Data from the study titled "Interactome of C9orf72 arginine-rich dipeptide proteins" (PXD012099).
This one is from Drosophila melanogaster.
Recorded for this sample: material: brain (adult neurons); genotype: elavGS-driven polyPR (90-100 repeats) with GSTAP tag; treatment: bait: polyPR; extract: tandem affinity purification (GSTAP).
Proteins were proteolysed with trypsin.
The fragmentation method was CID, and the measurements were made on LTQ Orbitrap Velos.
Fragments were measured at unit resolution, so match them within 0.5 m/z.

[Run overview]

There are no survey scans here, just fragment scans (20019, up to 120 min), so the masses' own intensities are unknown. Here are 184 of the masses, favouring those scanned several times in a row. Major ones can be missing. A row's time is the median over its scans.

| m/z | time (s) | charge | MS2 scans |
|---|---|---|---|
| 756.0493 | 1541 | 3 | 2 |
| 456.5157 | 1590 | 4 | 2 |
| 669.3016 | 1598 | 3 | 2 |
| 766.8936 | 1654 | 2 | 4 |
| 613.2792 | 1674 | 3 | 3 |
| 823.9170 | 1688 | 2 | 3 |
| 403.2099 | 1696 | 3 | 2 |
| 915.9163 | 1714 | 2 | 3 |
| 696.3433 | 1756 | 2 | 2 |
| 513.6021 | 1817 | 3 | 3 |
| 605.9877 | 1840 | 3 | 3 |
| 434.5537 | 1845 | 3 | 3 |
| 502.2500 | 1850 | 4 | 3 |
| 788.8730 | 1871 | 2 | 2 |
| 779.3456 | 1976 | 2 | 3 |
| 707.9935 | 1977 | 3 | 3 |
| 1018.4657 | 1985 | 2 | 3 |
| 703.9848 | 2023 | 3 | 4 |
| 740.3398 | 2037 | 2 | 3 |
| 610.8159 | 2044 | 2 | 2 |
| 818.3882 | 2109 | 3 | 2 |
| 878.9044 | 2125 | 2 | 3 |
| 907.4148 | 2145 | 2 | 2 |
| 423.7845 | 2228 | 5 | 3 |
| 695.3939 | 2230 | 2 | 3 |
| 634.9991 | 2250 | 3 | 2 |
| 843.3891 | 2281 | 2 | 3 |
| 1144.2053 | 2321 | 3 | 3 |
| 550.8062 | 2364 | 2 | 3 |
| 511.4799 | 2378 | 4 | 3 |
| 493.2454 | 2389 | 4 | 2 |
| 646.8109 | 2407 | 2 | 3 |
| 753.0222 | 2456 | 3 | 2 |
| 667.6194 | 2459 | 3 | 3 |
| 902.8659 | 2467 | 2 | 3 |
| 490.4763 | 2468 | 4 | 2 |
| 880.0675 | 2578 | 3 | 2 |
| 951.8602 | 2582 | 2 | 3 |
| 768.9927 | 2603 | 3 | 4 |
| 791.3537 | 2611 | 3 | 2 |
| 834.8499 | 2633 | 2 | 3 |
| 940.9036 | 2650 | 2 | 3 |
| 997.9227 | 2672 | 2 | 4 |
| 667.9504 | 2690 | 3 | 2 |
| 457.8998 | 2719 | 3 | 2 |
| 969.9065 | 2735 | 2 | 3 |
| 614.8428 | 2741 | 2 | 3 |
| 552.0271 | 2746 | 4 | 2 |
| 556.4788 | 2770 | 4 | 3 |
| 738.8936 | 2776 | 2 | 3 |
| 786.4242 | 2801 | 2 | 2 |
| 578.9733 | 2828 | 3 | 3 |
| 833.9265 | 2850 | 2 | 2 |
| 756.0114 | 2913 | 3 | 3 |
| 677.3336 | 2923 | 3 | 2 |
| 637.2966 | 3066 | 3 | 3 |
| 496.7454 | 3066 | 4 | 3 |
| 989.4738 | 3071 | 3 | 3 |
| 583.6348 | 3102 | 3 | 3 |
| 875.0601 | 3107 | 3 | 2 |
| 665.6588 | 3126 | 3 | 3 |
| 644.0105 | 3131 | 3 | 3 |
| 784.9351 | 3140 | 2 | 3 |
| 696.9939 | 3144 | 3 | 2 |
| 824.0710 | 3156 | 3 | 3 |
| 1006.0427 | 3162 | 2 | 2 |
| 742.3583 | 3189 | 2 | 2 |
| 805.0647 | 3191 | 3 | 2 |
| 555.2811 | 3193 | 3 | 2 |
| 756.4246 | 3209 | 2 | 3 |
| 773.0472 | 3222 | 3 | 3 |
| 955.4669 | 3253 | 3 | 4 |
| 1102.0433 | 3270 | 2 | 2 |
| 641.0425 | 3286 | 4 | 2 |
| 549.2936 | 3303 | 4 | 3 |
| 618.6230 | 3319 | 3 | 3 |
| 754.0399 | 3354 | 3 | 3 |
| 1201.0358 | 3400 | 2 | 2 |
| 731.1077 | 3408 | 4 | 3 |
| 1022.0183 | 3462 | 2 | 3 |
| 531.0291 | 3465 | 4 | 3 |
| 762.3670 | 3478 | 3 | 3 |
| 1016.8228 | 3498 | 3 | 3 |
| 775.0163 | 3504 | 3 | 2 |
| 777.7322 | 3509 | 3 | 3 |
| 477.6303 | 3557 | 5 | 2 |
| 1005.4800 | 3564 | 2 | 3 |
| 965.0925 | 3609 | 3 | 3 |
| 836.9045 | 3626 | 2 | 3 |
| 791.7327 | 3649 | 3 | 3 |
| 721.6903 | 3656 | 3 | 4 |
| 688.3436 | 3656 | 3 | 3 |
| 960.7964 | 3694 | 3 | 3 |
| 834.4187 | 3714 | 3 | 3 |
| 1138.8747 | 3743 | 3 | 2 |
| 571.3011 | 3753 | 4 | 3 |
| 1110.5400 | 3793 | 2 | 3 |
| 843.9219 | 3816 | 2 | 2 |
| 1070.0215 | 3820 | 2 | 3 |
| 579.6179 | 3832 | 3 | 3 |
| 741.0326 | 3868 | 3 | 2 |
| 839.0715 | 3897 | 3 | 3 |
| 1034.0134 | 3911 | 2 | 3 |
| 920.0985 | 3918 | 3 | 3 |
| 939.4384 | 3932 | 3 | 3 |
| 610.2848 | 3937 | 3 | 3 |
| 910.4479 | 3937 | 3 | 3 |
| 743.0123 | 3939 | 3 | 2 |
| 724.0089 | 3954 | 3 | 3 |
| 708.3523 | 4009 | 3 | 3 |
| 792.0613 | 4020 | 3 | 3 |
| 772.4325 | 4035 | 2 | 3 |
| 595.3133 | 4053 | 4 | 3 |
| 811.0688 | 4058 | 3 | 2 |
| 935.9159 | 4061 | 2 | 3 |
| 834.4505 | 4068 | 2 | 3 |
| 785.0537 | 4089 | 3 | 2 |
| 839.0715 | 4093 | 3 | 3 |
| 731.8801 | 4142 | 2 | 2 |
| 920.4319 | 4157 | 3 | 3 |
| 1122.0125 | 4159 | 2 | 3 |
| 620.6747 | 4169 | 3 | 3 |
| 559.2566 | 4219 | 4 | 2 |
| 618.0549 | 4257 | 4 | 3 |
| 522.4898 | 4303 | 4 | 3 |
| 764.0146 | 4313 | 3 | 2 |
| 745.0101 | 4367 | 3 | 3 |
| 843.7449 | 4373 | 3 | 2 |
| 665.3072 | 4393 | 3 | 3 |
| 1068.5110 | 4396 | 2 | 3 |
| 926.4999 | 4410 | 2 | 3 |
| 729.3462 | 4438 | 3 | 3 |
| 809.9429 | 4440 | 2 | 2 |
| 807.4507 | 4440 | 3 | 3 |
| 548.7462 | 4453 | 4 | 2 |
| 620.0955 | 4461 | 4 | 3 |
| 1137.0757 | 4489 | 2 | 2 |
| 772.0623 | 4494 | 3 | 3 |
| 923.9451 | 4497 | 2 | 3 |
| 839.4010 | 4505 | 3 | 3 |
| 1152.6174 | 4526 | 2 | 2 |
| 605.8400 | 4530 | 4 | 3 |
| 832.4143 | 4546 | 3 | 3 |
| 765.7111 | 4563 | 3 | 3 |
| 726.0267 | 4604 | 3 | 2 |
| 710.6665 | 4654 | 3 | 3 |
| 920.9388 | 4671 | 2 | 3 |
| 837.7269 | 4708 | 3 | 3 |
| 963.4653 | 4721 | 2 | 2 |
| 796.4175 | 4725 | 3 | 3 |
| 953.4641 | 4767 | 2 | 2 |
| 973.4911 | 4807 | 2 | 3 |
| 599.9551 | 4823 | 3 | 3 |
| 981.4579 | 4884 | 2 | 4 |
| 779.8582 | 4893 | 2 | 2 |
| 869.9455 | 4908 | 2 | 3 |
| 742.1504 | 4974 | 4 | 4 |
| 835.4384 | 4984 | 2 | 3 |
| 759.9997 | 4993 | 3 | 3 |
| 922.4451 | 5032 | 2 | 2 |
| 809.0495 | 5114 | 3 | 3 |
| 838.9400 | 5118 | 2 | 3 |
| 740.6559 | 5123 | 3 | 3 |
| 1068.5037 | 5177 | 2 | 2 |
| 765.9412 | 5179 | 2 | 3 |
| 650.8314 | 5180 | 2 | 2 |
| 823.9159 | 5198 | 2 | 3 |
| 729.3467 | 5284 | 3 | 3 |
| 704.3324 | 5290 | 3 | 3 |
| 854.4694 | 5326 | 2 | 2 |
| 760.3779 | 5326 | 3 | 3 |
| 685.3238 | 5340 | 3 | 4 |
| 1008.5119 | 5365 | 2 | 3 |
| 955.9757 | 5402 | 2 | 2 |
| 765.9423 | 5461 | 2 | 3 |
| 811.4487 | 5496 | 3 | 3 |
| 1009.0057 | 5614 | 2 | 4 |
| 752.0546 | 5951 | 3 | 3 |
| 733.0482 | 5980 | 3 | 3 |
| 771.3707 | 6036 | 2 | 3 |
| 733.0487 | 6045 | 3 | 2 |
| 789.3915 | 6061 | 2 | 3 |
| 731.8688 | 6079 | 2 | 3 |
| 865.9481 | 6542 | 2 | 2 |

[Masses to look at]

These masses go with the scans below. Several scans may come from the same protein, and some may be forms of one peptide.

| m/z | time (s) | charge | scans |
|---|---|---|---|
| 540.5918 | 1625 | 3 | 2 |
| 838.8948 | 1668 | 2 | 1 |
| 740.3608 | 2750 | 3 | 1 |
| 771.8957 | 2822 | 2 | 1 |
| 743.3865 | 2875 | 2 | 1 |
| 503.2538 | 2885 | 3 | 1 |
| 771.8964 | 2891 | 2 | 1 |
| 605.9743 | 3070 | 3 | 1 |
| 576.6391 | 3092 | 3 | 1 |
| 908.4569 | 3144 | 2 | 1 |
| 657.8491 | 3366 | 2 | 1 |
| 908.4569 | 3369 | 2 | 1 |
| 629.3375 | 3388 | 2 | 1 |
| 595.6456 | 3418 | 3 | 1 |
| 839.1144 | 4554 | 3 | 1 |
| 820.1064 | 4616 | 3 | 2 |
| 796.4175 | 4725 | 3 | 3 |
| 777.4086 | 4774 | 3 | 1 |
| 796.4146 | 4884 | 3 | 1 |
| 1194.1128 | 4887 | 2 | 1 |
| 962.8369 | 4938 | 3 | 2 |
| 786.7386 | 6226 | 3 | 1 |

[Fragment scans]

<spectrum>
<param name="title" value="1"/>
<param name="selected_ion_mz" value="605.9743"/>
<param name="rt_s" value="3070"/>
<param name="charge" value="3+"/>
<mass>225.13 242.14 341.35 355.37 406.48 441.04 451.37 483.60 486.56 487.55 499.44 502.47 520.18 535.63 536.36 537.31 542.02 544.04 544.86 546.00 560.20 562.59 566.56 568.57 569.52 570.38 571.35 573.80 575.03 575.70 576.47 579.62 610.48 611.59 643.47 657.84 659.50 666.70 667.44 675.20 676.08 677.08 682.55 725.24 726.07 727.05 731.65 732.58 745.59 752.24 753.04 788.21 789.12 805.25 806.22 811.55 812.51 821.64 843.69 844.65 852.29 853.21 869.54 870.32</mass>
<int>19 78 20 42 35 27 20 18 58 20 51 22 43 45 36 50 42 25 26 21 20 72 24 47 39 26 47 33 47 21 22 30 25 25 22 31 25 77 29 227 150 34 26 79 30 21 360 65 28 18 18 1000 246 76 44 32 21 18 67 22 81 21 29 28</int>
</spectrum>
Identified fragments:
242.14: b_2
520.18: y_4
675.20: y_10++
731.65: y_11++
788.21: y_12++
805.25: y_6
806.22: y_6 iso1
852.29: y_13++
Best candidate: IQLLEED[Carbamidomethyl]LERSEER
Confidence in the match: 0.35
Alternatives: IQLLEEDLE[Carbamidomethyl]RSEER - 0.20; IQLLEE[Carbamidomethyl]DLERSEER - 0.05
Localization is not certain.

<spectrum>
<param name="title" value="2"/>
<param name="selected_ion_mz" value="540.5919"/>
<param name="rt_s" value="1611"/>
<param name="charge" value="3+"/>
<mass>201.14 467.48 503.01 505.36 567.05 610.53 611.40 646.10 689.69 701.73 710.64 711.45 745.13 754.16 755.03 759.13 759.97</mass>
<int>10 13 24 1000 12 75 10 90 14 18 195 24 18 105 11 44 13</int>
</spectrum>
Identified fragments:
610.53: y_11++
646.10: y_12++
710.64: y_13++
754.16: y_14++
Best candidate: LSEASQAADESERAR
Confidence in the match: 0.99

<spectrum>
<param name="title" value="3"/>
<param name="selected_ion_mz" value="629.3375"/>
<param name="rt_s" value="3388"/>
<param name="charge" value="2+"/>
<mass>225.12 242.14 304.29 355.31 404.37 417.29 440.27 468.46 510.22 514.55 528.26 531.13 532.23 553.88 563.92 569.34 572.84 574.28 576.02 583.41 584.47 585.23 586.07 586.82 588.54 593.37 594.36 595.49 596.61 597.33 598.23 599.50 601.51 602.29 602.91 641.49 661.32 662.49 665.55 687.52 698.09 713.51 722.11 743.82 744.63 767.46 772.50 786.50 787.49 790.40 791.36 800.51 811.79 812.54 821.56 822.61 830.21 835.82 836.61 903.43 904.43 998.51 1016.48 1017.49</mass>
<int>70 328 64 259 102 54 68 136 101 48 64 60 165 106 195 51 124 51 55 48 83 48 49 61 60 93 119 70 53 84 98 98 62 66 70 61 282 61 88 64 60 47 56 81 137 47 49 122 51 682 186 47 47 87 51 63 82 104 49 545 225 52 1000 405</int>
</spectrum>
Identified fragments:
225.12: b_2-NH3
242.14: b_2
304.29: y_2
355.31: b_3
417.29: y_3
440.27: a_4
468.46: b_4
532.23: y_4
563.92: y_9-H2O++
569.34: a_5
572.84: y_9++
597.33: b_5
661.32: y_5
662.49: y_5 iso1
790.40: y_6
791.36: y_6 iso1
903.43: y_7
904.43: y_7 iso1
998.51: y_8-H2O
1016.48: y_8
1017.49: y_8 iso1
Best candidate: IQLLEEDLER
Confidence in the match: 0.99

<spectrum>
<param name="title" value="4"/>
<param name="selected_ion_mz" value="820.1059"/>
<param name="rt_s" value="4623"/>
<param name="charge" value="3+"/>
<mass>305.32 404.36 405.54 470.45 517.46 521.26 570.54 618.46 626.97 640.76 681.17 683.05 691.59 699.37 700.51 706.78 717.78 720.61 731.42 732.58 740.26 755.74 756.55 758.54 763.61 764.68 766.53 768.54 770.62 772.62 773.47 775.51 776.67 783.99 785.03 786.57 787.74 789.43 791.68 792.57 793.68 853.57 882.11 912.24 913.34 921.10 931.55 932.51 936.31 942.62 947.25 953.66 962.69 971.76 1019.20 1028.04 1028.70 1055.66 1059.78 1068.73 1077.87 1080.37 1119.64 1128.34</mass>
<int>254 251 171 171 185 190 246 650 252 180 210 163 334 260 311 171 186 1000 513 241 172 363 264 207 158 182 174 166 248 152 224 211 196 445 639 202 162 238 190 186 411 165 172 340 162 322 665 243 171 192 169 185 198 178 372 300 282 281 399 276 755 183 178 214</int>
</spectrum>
Identified fragments:
305.32: y_3
404.36: y_4
517.46: y_5
570.54: b_5
618.46: y_6
691.59: b_12-H2O++
699.37: b_6
700.51: b_12++
731.42: y_7
732.58: y_7 iso1
764.68: b_13++
912.24: b_16-H2O++
921.10: b_16++
931.55: y_9
932.51: y_9 iso1
942.62: b_8
962.69: b_17-H2O++
971.76: b_17++
1019.20: b_18-H2O++
1028.04: b_18++
1055.66: b_9
1059.78: y_10
1077.87: b_19++
1128.34: b_20++
Best candidate: KIQTVENELDQTQEALTLVTGK
Confidence in the match: 0.99

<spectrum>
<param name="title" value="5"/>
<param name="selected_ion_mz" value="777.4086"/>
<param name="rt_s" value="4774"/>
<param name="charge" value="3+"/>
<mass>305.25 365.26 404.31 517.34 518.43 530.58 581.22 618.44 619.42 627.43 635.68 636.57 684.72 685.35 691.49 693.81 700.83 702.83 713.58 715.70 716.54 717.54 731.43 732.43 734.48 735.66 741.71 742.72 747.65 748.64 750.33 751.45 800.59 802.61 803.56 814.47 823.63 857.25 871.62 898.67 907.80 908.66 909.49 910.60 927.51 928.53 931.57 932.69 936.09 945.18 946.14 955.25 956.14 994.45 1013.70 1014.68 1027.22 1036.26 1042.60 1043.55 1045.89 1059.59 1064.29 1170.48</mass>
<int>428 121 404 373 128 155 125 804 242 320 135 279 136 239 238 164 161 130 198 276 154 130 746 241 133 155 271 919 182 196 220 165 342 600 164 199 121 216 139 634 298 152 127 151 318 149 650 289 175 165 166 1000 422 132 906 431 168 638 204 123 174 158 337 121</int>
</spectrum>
Relative to scan 4, this peptide measures about 128.09 Da lighter. The peaks in common include scan 4's y_3, y_4, y_5, y_6, y_7, y_9 and y_10. Shifted by that mass, divided by the ion's charge: scan 4's b_8 to 814.47 (b_7 here), b_9 to 927.51 (b_8 here), b_16++ to 857.25 (b_15++ here), b_17++ to 907.80 (b_16++ here), b_19++ to 1013.70 (b_18++ here).
Identified fragments:
305.25: y_3
404.31: y_4
517.34: y_5
518.43: y_5 iso1
530.58: y_10++
581.22: y_11++
618.44: y_6
619.42: y_6 iso1
627.43: b_11-H2O++
636.57: b_11++ or y_12-NH3++
685.35: b_6
691.49: b_12-H2O++
731.43: y_7
732.43: y_7 iso1
800.59: b_14++
802.61: y_8
803.56: y_8 iso1
814.47: b_7
823.63: y_15++
857.25: b_15++
871.62: y_16-H2O++
898.67: b_16-H2O++
907.80: b_16++
927.51: b_8
928.53: b_8 iso1
931.57: y_9
932.69: y_9 iso1
945.18: y_17++
955.25: b_17-H2O++
994.45: y_18++
1013.70: b_18++
1042.60: b_9 or y_10-NH3
1059.59: y_10
1064.29: b_19++
Best candidate: IQTVENELDQTQEALTLVTGK
Confidence in the match: 0.99

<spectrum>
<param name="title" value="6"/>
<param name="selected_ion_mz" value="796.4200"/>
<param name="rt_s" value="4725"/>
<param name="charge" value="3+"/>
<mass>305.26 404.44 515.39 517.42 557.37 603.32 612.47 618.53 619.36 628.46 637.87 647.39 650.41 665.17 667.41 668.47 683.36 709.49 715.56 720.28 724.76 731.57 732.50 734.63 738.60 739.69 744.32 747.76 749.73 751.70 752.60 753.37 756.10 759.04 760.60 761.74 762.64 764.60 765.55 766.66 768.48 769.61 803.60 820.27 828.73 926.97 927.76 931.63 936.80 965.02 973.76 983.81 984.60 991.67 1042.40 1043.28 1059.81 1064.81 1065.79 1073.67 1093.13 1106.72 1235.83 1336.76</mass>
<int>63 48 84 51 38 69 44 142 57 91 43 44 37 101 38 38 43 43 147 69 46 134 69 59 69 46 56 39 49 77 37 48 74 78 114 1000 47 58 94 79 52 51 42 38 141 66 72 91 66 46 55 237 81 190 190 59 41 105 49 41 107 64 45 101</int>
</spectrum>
Identified fragments:
305.26: y_3
404.44: y_4
517.42: y_5
618.53: y_6
619.36: y_6 iso1
665.17: b_11++
667.41: b_6-H2O
731.57: y_7
732.50: y_7 iso1
759.04: y_14++
828.73: b_14++
931.63: y_9
973.76: y_17++
983.81: b_17-H2O++
1042.40: b_18++
1059.81: y_10
1064.81: y_19-H2O++
1073.67: y_19++
Best candidate: IQTVENE[Carbamidomethyl]LDQTQEALTLVTGK
Confidence in the match: 0.15
Alternatives: IQTVE[Carbamidomethyl]NELDQTQEALTLVTGK - 0.10; [Carbamidomethyl]-IQTVENELDQTQEALTLVTGK - 0.10
Localization is not certain.

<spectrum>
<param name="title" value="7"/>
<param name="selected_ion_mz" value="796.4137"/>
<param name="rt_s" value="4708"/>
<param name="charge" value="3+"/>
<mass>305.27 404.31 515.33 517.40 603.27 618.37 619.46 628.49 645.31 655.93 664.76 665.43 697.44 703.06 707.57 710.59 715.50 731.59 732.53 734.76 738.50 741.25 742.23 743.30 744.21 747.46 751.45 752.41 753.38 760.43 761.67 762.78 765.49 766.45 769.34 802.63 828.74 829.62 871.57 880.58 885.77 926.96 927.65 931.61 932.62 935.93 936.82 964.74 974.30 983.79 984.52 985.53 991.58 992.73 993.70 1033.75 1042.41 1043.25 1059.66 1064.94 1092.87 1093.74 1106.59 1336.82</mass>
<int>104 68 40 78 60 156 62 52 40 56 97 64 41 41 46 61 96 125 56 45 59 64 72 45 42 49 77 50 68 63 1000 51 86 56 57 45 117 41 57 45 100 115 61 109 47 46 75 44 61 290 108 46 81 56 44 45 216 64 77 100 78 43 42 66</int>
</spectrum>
Identified fragments:
305.27: y_3
404.31: y_4
517.40: y_5
618.37: y_6
619.46: y_6 iso1
628.49: b_5
664.76: b_11++
731.59: y_7
732.53: y_7 iso1
802.63: y_8
828.74: b_14++
880.58: y_16++
885.77: b_15++
926.96: b_16-H2O++
931.61: y_9
932.62: y_9 iso1
983.79: b_17-H2O++
984.52: b_8
1042.41: b_18++
1059.66: y_10
Best candidate: [Carbamidomethyl]-IQTVENELDQTQEALTLVTGK
Confidence in the match: 0.45
Alternatives: IQTVE[Carbamidomethyl]NELDQTQEALTLVTGK - 0.25
Localization is not certain.

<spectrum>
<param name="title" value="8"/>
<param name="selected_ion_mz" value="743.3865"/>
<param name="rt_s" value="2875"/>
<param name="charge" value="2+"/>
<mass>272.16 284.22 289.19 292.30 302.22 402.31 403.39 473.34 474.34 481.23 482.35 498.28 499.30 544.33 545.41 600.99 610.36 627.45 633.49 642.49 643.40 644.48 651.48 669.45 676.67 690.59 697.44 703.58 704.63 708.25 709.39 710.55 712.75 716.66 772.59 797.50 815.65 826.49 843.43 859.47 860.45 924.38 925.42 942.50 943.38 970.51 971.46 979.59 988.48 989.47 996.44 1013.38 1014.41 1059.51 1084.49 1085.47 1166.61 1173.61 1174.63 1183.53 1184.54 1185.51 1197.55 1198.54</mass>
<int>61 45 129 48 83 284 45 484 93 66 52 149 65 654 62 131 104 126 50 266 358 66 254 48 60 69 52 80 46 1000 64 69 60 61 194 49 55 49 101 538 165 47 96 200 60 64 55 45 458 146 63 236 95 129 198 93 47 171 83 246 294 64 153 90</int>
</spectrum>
Identified fragments:
272.16: y_2-NH3
289.19: y_2
402.31: y_3
403.39: y_3 iso1
473.34: y_4
474.34: y_4 iso1
481.23: b_5-NH3
498.28: b_5
499.30: b_5 iso1
544.33: y_5
545.41: y_5 iso1
610.36: b_6-NH3
627.45: b_6
642.49: y_12-H2O++
643.40: y_6
644.48: y_6 iso1
651.48: y_12++
697.44: b_7-NH3
708.25: y_13++
772.59: y_7
826.49: b_8-NH3
843.43: b_8
859.47: y_8
860.45: y_8 iso1
924.38: b_9-H2O
925.42: b_9-NH3
942.50: b_9
943.38: b_9 iso1
970.51: y_9-H2O
988.48: y_9
989.47: y_9 iso1
996.44: b_10-NH3
1013.38: b_10
1014.41: b_10 iso1
1059.51: y_10
1084.49: b_11
1085.47: b_11 iso1
1173.61: y_11
1174.63: y_11 iso1
1197.55: b_12
1198.54: b_12 iso1
Best candidate: ALQNAESEVAALNR
Confidence in the match: 0.99

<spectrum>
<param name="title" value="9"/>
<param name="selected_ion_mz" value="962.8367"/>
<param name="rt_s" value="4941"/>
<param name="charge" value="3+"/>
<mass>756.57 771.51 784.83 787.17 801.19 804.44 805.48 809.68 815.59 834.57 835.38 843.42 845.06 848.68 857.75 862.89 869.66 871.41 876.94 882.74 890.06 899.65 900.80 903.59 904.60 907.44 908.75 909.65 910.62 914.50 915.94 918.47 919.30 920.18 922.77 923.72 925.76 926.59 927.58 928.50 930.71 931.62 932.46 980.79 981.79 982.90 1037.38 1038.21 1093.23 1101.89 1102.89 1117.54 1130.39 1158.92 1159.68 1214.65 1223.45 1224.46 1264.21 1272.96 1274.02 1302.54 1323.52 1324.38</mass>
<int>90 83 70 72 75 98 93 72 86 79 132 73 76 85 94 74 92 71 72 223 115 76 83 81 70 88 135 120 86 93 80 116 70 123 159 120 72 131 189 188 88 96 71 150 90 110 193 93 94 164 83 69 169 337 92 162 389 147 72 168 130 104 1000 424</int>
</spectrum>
Identified fragments:
804.44: y_7
903.59: y_8
980.79: y_17++
1037.38: y_18++
1101.89: y_19++
1117.54: y_10
1158.92: y_20++
1223.45: y_21++
1272.96: y_22++
1323.52: y_23++
Best candidate: IQTVENELDQTQE[Carbamidomethyl]ALTLVTGKLEEK
Confidence in the match: 0.25
Alternatives: IQTVENELD[Carbamidomethyl]QTQEALTLVTGKLEEK - 0.10
Localization is not certain.

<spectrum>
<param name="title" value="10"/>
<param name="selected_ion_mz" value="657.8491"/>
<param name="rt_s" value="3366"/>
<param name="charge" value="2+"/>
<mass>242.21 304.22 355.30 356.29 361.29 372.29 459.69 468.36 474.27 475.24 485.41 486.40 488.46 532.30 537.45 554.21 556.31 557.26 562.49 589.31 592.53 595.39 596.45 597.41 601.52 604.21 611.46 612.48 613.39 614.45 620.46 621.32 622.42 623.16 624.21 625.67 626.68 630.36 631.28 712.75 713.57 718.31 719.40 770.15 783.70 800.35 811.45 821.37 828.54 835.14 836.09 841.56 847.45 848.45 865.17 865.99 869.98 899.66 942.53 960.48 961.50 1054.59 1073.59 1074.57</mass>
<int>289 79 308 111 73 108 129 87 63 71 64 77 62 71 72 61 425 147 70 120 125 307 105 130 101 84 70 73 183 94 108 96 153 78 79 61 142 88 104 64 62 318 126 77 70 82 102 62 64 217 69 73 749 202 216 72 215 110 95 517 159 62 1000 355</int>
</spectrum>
Compared with scan 3, the neutral mass is about 57.02 Da heavier. The peaks in common include scan 3's b_2, b_3, b_4 and b_5. Shifted by that mass: scan 3's y_2 to 361.29, y_3 to 474.27, y_4 to 589.31, y_5 to 718.31, y_6 to 847.45.
Identified fragments:
242.21: b_2
355.30: b_3
361.29: y_2
468.36: b_4
474.27: y_3
537.45: y_8++
589.31: y_4
592.53: y_9-H2O++
597.41: b_5
601.52: y_9++
718.31: y_5
719.40: y_5 iso1
841.56: b_7
847.45: y_6
848.45: y_6 iso1
942.53: y_7-H2O
960.48: y_7
961.50: y_7 iso1
1073.59: y_8
1074.57: y_8 iso1
Best candidate: IQLLEEDLE[Carbamidomethyl]R
Confidence in the match: 0.65

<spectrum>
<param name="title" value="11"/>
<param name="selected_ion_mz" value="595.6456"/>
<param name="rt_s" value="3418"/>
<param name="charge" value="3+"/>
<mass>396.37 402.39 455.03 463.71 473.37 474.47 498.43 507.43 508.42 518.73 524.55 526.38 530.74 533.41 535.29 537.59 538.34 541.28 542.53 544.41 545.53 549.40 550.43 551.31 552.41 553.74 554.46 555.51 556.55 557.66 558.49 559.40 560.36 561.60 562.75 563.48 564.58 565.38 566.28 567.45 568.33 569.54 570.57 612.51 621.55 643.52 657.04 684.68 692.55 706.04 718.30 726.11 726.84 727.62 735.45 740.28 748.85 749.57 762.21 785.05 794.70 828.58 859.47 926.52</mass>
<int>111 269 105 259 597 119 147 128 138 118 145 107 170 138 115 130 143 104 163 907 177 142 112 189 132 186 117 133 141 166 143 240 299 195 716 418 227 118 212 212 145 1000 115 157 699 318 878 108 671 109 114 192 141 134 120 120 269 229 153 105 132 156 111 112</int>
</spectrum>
Relative to scan 8, this peptide measures about 299.16 Da heavier. The peaks in common include scan 8's y_3, y_4, y_5, y_6 and y_8. Moved by the same mass: that scan's b_6 to 926.52 (b_8 here).
Identified fragments:
402.39: y_3
473.37: y_4
474.47: y_4 iso1
507.43: b_9++
544.41: y_5
545.53: y_5 iso1
555.51: b_5
621.55: b_11++
643.52: y_6
657.04: b_12++
692.55: b_13++
859.47: y_8
926.52: b_8
Best candidate: NKALQNAE[Carbamidomethyl]SEVAALNR
Confidence in the match: 0.55
Alternatives: [Carbamidomethyl]-NKALQNAESEVAALNR - 0.15
Localization is not certain.

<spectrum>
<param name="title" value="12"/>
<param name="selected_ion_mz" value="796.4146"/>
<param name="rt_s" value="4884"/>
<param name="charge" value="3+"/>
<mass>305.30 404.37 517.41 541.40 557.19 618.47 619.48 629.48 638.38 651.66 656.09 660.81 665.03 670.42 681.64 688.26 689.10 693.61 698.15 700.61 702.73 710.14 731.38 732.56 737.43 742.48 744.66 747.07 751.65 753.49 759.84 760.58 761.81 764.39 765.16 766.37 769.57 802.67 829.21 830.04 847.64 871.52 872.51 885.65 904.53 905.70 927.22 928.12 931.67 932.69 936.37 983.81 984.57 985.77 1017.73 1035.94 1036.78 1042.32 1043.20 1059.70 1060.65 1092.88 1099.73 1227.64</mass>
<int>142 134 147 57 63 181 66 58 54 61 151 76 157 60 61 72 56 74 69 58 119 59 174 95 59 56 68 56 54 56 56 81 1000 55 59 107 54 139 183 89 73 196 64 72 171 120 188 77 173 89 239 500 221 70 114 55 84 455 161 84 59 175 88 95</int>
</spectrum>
Identified fragments:
305.30: y_3
404.37: y_4
517.41: y_5
618.47: y_6
619.48: y_6 iso1
656.09: b_11-H2O++
665.03: b_11++
702.73: y_13++
742.48: b_6
802.67: y_8
829.21: b_14++
871.52: b_7
872.51: b_7 iso1
885.65: b_15++
927.22: b_16-H2O++
931.67: y_9
932.69: y_9 iso1
936.37: b_16++ or y_17-H2O++
983.81: b_17-H2O++
1042.32: b_18++
1059.70: y_10
1060.65: y_10 iso1
1092.88: b_19++
1099.73: b_9
1227.64: b_10
Best candidate: [Carbamidomethyl]-IQTVENELDQTQEALTLVTGK
Confidence in the match: 0.40
Alternatives: IQTVE[Carbamidomethyl]NELDQTQEALTLVTGK - 0.20; IQTVENE[Carbamidomethyl]LDQTQEALTLVTGK - 0.05
Localization is not certain.

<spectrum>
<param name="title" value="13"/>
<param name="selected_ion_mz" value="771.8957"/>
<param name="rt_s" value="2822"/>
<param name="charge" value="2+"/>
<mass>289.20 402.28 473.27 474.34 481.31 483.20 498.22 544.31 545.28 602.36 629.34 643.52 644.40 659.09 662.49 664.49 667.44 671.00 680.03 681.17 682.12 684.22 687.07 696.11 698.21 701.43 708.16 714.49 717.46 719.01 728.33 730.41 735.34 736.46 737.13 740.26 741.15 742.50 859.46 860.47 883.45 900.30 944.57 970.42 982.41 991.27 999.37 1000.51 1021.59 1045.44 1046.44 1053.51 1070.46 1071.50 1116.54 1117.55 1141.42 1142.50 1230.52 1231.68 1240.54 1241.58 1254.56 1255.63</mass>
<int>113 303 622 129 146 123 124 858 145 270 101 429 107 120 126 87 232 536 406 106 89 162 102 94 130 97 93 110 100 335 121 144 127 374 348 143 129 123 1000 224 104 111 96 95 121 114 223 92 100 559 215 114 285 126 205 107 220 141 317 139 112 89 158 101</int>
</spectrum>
Against scan 8, the neutral mass is about 57.02 Da heavier. The peaks in common include that scan's b_5, y_2, y_3, y_4, y_5, y_6 and y_8. Moved by the same mass: scan 8's b_6 to 684.22, b_8 to 900.30, b_9 to 999.37, b_10 to 1070.46, b_11 to 1141.42.
Identified fragments:
289.20: y_2
402.28: y_3
473.27: y_4
474.34: y_4 iso1
498.22: b_5
544.31: y_5
545.28: y_5 iso1
643.52: y_6
644.40: y_6 iso1
680.03: y_12++
684.22: b_6
736.46: y_13++
859.46: y_8
860.47: y_8 iso1
900.30: b_8
982.41: b_9-NH3
999.37: b_9
1000.51: b_9 iso1
1045.44: y_9
1046.44: y_9 iso1
1053.51: b_10-NH3
1070.46: b_10
1071.50: b_10 iso1
1116.54: y_10
1117.55: y_10 iso1
1141.42: b_11
1142.50: b_11 iso1
1230.52: y_11
1231.68: y_11 iso1
1254.56: b_12
1255.63: b_12 iso1
Best candidate: ALQNAE[Carbamidomethyl]SEVAALNR
Confidence in the match: 0.90

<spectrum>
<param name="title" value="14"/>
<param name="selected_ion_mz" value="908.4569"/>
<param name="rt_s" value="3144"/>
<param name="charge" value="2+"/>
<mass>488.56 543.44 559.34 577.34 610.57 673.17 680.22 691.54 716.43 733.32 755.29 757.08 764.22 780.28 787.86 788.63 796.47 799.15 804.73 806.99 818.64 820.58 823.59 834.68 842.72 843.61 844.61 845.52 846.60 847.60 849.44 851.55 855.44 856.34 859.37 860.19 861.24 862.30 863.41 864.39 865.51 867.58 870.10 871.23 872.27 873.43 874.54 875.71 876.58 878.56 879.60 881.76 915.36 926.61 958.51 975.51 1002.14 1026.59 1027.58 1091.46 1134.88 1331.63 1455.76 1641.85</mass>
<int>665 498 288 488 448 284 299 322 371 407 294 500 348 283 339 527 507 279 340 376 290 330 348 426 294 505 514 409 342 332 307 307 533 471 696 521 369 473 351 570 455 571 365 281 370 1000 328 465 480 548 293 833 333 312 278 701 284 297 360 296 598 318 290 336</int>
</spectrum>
Identified fragments:
488.56: y_7++
559.34: y_4-H2O
577.34: y_4
610.57: y_9++
733.32: y_5
787.86: y_12++
862.30: y_6
958.51: y_7-NH3
975.51: y_7
1455.76: b_12
1641.85: b_13
Best candidate: IQLLEEDLERSEE[Carbamidomethyl]R
Confidence in the match: 0.65
Alternatives: IQLLEEDLERSE[Carbamidomethyl]ER - 0.10
Localization is not certain.

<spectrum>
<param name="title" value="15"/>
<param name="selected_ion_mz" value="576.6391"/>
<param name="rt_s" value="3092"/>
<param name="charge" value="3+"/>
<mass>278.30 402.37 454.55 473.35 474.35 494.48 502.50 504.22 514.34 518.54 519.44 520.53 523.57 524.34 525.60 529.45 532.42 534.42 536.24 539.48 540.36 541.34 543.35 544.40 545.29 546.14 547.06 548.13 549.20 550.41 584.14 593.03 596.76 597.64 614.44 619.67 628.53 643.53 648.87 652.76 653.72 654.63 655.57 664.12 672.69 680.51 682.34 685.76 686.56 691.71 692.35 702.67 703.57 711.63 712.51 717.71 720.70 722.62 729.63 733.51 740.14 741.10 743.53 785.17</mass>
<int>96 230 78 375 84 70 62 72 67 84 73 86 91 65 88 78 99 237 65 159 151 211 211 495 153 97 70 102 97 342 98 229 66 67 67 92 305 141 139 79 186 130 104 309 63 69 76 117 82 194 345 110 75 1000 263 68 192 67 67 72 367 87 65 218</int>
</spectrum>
Against scan 13, the neutral mass is about 185.12 Da heavier. Recurring here: that scan's y_3, y_4, y_5 and y_6.
Identified fragments:
278.30: b_5++
402.37: y_3
473.35: y_4
474.35: y_4 iso1
543.35: b_10++
544.40: y_5
545.29: y_5 iso1
593.03: b_11++
628.53: b_12++
643.53: y_6
664.12: b_13++
711.63: b_14-H2O++
720.70: b_14++
743.53: y_14++
Best candidate: NKALQNAESEVAALNR
Confidence in the match: 0.99

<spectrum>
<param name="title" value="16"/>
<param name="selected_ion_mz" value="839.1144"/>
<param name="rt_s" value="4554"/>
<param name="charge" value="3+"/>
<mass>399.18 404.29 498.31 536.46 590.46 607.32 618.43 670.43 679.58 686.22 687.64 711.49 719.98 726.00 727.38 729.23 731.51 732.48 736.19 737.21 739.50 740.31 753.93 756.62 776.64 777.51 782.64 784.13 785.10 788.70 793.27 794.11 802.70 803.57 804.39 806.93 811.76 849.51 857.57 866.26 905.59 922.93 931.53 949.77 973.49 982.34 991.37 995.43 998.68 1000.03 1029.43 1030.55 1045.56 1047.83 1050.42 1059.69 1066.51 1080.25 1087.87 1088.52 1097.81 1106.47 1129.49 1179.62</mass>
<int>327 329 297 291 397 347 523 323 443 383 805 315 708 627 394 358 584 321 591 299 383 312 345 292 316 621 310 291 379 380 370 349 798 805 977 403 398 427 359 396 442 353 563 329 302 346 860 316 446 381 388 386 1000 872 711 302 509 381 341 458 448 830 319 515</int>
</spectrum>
Identified fragments:
404.29: y_4
618.43: y_6
729.23: b_12++
731.51: y_7
732.48: y_7 iso1
756.62: b_6
784.13: b_13-H2O++
793.27: b_13++
802.70: y_8
857.57: b_14++
931.53: y_9
949.77: b_16++
973.49: y_17++
1000.03: b_17++
1059.69: y_10
Best candidate: KIQTVE[Carbamidomethyl]NELDQTQEALTLVTGK
Confidence in the match: 0.15
Alternatives: KIQTVENE[Carbamidomethyl]LDQTQEALTLVTGK - 0.05; [Carbamidomethyl]-KIQTVENELDQTQEALTLVTGK - 0.05; KIQTVENELD[Carbamidomethyl]QTQEALTLVTGK - 0.05
Localization is not certain.

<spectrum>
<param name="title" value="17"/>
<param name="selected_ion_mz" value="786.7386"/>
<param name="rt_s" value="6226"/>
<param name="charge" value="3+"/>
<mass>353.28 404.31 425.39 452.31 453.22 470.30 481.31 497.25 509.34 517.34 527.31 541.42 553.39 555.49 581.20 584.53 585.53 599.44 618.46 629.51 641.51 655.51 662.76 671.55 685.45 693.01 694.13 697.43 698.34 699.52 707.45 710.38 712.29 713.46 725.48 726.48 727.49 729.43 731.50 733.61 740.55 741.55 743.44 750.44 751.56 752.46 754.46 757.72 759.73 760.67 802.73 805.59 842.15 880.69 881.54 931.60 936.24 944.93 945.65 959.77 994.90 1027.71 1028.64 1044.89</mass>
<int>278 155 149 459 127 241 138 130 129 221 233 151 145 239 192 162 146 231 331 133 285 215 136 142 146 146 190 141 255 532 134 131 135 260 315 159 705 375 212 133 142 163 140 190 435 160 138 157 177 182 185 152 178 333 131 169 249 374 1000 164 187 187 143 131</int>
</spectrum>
Against scan 5, the neutral mass is about 27.99 Da heavier. Recurring here: scan 5's y_4, y_5, y_6, y_7, y_9 and y_17++. Shifted by that mass, divided by the ion's charge: that scan's b_18++ to 1027.71.
Identified fragments:
353.28: b_3-H2O
404.31: y_4
452.31: b_4-H2O
453.22: b_4-H2O iso1
470.30: b_4
517.34: y_5
599.44: b_5
618.46: y_6
685.45: a_6
731.50: y_7
880.69: y_16++
931.60: y_9
944.93: y_17++
1027.71: b_18++
Best candidate: [Formyl]-IQTVENELDQTQEALTLVTGK
Confidence in the match: 0.90

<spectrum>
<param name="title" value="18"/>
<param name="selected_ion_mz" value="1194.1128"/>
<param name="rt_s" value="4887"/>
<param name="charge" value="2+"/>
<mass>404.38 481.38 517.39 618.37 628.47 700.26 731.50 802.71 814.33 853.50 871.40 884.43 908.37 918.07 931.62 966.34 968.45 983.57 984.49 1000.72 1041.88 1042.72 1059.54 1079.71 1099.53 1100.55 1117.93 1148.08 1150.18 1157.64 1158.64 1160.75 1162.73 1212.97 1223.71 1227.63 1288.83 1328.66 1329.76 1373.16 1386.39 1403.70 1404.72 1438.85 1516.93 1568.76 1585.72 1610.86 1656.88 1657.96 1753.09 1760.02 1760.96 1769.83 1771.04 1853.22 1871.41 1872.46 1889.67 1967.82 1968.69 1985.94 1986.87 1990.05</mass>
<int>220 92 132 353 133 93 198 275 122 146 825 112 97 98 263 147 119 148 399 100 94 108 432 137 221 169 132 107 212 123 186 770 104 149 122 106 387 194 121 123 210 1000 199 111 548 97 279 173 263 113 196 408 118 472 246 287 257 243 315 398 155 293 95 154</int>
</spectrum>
Against scan 5, this peptide measures about 57.01 Da heavier. The peaks in common include scan 5's y_4, y_5, y_6, y_7, y_8, y_9 and y_10. Shifted by that mass: that scan's b_7 to 871.40, b_8 to 984.49.
Identified fragments:
404.38: y_4
481.38: b_4-H2O
517.39: y_5
618.37: y_6
628.47: b_5
731.50: y_7
802.71: y_8
853.50: b_7-H2O
871.40: b_7
931.62: y_9
966.34: b_8-H2O
984.49: b_8
1042.72: y_10-NH3
1059.54: y_10
1099.53: b_9
1100.55: b_9 iso1
1160.75: y_11
1227.63: b_10
1288.83: y_12
1328.66: b_11
1329.76: b_11 iso1
1403.70: y_13
1404.72: y_13 iso1
1438.85: b_12-H2O
1516.93: y_14
1568.76: b_13-NH3
1585.72: b_13
1656.88: b_14
1657.96: b_14 iso1
1760.02: y_16
1760.96: y_16 iso1
1769.83: b_15
Best candidate: [Carbamidomethyl]-IQTVENELDQTQEALTLVTGK
Confidence in the match: 0.50
Alternatives: IQTVE[Carbamidomethyl]NELDQTQEALTLVTGK - 0.15
Localization is not certain.

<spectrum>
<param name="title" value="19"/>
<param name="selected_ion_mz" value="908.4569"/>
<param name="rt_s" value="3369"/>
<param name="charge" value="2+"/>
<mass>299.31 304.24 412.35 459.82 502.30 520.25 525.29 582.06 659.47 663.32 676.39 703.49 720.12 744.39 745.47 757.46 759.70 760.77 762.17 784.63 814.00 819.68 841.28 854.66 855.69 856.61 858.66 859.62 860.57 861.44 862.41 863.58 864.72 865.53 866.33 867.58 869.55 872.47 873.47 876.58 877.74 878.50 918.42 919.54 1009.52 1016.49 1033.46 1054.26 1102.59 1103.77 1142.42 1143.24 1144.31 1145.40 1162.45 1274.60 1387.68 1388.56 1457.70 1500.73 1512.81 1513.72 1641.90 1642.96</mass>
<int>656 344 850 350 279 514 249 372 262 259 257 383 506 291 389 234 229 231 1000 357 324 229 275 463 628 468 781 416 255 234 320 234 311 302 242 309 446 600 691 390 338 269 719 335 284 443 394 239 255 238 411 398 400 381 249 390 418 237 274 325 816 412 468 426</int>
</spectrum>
Identified fragments:
299.31: b_2
304.24: y_2
412.35: b_3
459.82: y_7++
502.30: y_4-H2O
520.25: y_4
525.29: b_4
582.06: y_9++
659.47: y_5-NH3
676.39: y_5
759.70: y_12++
918.42: y_7
919.54: y_7 iso1
1033.46: y_8
1162.45: y_9
1512.81: b_12
1513.72: b_12 iso1
1641.90: b_13
1642.96: b_13 iso1
Best candidate: [Carbamidomethyl]-IQLLEEDLERSEER
Confidence in the match: 0.70

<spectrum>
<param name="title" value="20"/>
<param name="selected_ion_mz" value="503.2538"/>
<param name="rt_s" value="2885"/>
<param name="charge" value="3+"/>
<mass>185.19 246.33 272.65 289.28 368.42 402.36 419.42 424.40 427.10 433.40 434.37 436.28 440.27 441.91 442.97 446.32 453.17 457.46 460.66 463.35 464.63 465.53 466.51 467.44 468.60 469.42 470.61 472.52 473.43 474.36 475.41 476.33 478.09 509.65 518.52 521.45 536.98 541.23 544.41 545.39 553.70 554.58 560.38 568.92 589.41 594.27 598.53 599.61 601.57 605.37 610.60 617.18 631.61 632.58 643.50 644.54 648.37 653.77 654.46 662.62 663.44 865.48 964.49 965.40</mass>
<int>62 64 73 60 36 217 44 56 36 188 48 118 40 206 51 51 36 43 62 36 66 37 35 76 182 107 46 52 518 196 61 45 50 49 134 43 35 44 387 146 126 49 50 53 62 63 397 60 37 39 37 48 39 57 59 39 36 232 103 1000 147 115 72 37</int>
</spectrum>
Relative to scan 8, this peptide measures about 21.98 Da heavier. Shared peaks include that scan's y_2, y_3, y_4, y_5 and y_6. Moved by the same mass, divided by the ion's charge: that scan's b_8 to 865.48, b_9 to 964.49, y_12++ to 662.62.
Identified fragments:
185.19: b_2
289.28: y_2
402.36: y_3
433.40: b_8++
473.43: y_4
474.36: y_4 iso1
518.52: b_10++
544.41: y_5
545.39: y_5 iso1
553.70: b_11++
598.53: y_11++
643.50: y_6
662.62: y_12++
865.48: b_8
964.49: b_9
965.40: b_9 iso1
Best candidate: ALQNAESEVAALNR and a sodium ion in place of a proton (+21.982 Da), position not fixed by the fragments
Confidence in the match: 0.90

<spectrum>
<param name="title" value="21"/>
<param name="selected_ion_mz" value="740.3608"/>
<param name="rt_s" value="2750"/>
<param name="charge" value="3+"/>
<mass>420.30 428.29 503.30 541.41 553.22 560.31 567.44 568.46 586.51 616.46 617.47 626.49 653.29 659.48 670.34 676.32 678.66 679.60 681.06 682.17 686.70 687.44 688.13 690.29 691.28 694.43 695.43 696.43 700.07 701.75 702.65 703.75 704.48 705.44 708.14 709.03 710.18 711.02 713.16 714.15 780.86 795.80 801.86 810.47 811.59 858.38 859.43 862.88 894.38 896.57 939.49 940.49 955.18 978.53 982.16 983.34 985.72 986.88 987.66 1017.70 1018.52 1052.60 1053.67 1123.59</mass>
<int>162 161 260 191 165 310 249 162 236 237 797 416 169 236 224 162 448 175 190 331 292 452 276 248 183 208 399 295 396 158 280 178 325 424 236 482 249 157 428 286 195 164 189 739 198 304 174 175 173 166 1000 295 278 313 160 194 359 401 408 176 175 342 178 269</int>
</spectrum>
Identified fragments:
503.30: y_4
586.51: y_10++
616.46: y_5 or b_11++
678.66: y_17+++
681.06: b_12++
682.17: b_18+++
795.80: y_13++
801.86: b_14++
858.38: y_7 or b_15++
982.16: y_16++
986.88: b_17++
987.66: y_8
1017.70: y_17++
Best candidate: ALADEERM[Oxidation]DALENQLKEAR picked at isotope +1
Confidence in the match: 0.95

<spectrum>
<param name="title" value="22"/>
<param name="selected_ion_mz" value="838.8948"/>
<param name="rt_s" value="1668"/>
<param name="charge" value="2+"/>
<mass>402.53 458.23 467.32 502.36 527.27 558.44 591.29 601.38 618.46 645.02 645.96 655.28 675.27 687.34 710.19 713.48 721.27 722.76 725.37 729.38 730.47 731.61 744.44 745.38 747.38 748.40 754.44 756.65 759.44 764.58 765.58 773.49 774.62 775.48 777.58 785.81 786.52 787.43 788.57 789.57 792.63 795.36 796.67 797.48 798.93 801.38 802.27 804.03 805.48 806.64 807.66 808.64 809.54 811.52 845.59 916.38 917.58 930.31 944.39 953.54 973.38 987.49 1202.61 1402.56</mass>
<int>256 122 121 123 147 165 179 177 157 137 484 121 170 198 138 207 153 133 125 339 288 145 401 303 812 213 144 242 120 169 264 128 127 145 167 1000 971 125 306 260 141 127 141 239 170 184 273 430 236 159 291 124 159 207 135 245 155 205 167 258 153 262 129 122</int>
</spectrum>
Identified fragments:
402.53: y_3
458.23: b_4
467.32: y_8++
527.27: b_5-H2O
601.38: y_5-NH3 or y_11-H2O++
618.46: y_5
645.96: y_12++
655.28: b_6-H2O
729.38: y_6-H2O
744.44: b_7
747.38: y_6
748.40: y_6 iso1
797.48: b_8-H2O
930.31: b_9
987.49: y_9-NH3
1202.61: y_11-NH3
Best candidate: [Carbamidomethyl]-LSEASQAADESERAR
Confidence in the match: 0.70

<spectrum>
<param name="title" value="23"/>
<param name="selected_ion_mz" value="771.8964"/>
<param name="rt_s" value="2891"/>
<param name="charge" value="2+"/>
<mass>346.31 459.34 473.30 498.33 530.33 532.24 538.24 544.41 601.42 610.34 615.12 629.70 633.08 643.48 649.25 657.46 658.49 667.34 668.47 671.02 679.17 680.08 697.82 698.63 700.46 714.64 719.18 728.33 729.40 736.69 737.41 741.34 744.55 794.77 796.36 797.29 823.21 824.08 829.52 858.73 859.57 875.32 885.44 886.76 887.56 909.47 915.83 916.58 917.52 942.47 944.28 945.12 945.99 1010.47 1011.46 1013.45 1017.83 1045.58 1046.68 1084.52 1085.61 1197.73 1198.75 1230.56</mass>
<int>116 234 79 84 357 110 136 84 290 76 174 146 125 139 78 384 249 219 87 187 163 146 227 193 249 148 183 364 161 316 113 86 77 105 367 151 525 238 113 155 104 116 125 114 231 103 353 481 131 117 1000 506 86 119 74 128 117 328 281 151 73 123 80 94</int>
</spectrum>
Identified fragments: -
Best candidate: no reliable match

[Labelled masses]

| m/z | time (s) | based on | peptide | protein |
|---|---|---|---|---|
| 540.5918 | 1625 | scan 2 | LSEASQAADESERAR | Tm1 |
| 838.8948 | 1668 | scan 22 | [Carbamidomethyl]-LSEASQAADESERAR (uncertain) | Tm1, if the peptide is right |
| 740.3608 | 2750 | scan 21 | ALADEERM[Oxidation]DALENQLKEAR picked at isotope +1 | Tm1 |
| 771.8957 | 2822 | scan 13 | ALQNAE[Carbamidomethyl]SEVAALNR | Tm1 |
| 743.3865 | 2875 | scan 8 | ALQNAESEVAALNR | Tm1 |
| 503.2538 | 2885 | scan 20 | ALQNAESEVAALNR + a sodium ion in place of a proton (+21.982 Da) (site open) | Tm1 |
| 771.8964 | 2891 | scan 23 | unknown | - |
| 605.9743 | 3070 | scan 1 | IQLLEED[Carbamidomethyl]LERSEER (only a guess) | Tm1, if the peptide is right |
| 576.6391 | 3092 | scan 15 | NKALQNAESEVAALNR | Tm1 |
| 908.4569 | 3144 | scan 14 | IQLLEEDLERSEE[Carbamidomethyl]R (uncertain) | Tm1, if the peptide is right |
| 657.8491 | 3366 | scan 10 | IQLLEEDLE[Carbamidomethyl]R (uncertain) | Tm1, if the peptide is right |
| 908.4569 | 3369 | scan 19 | [Carbamidomethyl]-IQLLEEDLERSEER (uncertain) | Tm1, if the peptide is right |
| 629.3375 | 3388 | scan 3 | IQLLEEDLER | Tm1 |
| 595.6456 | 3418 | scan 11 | NKALQNAE[Carbamidomethyl]SEVAALNR (uncertain) | Tm1, if the peptide is right |
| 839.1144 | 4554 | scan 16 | KIQTVE[Carbamidomethyl]NELDQTQEALTLVTGK (only a guess) | Tm1, if the peptide is right |
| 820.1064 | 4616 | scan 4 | KIQTVENELDQTQEALTLVTGK | Tm1 |
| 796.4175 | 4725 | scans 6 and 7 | [Carbamidomethyl]-IQTVENELDQTQEALTLVTGK (only a guess) | Tm1, if the peptide is right |
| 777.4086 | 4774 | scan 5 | IQTVENELDQTQEALTLVTGK | Tm1 |
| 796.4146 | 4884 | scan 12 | [Carbamidomethyl]-IQTVENELDQTQEALTLVTGK (only a guess) | Tm1, if the peptide is right |
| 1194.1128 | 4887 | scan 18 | [Carbamidomethyl]-IQTVENELDQTQEALTLVTGK (uncertain) | Tm1, if the peptide is right |
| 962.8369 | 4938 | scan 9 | IQTVENELDQTQE[Carbamidomethyl]ALTLVTGKLEEK (only a guess) | Tm1, if the peptide is right |
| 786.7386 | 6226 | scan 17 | [Formyl]-IQTVENELDQTQEALTLVTGK | Tm1 |

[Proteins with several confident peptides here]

- Scans 2, 3, 4, 5, 8, 13, 15, 17, 20 and 21: 7 peptides of Tropomyosin-1, isoforms 33/34 (Tm1, P49455). These scans cover residues 49-70, 75-90, 92-101, 113-127 and 134-152 of its 518 residues. Scans 1, 6, 7, 9, 10, 11, 12, 14, 16, 18, 19 and 22 may belong here too.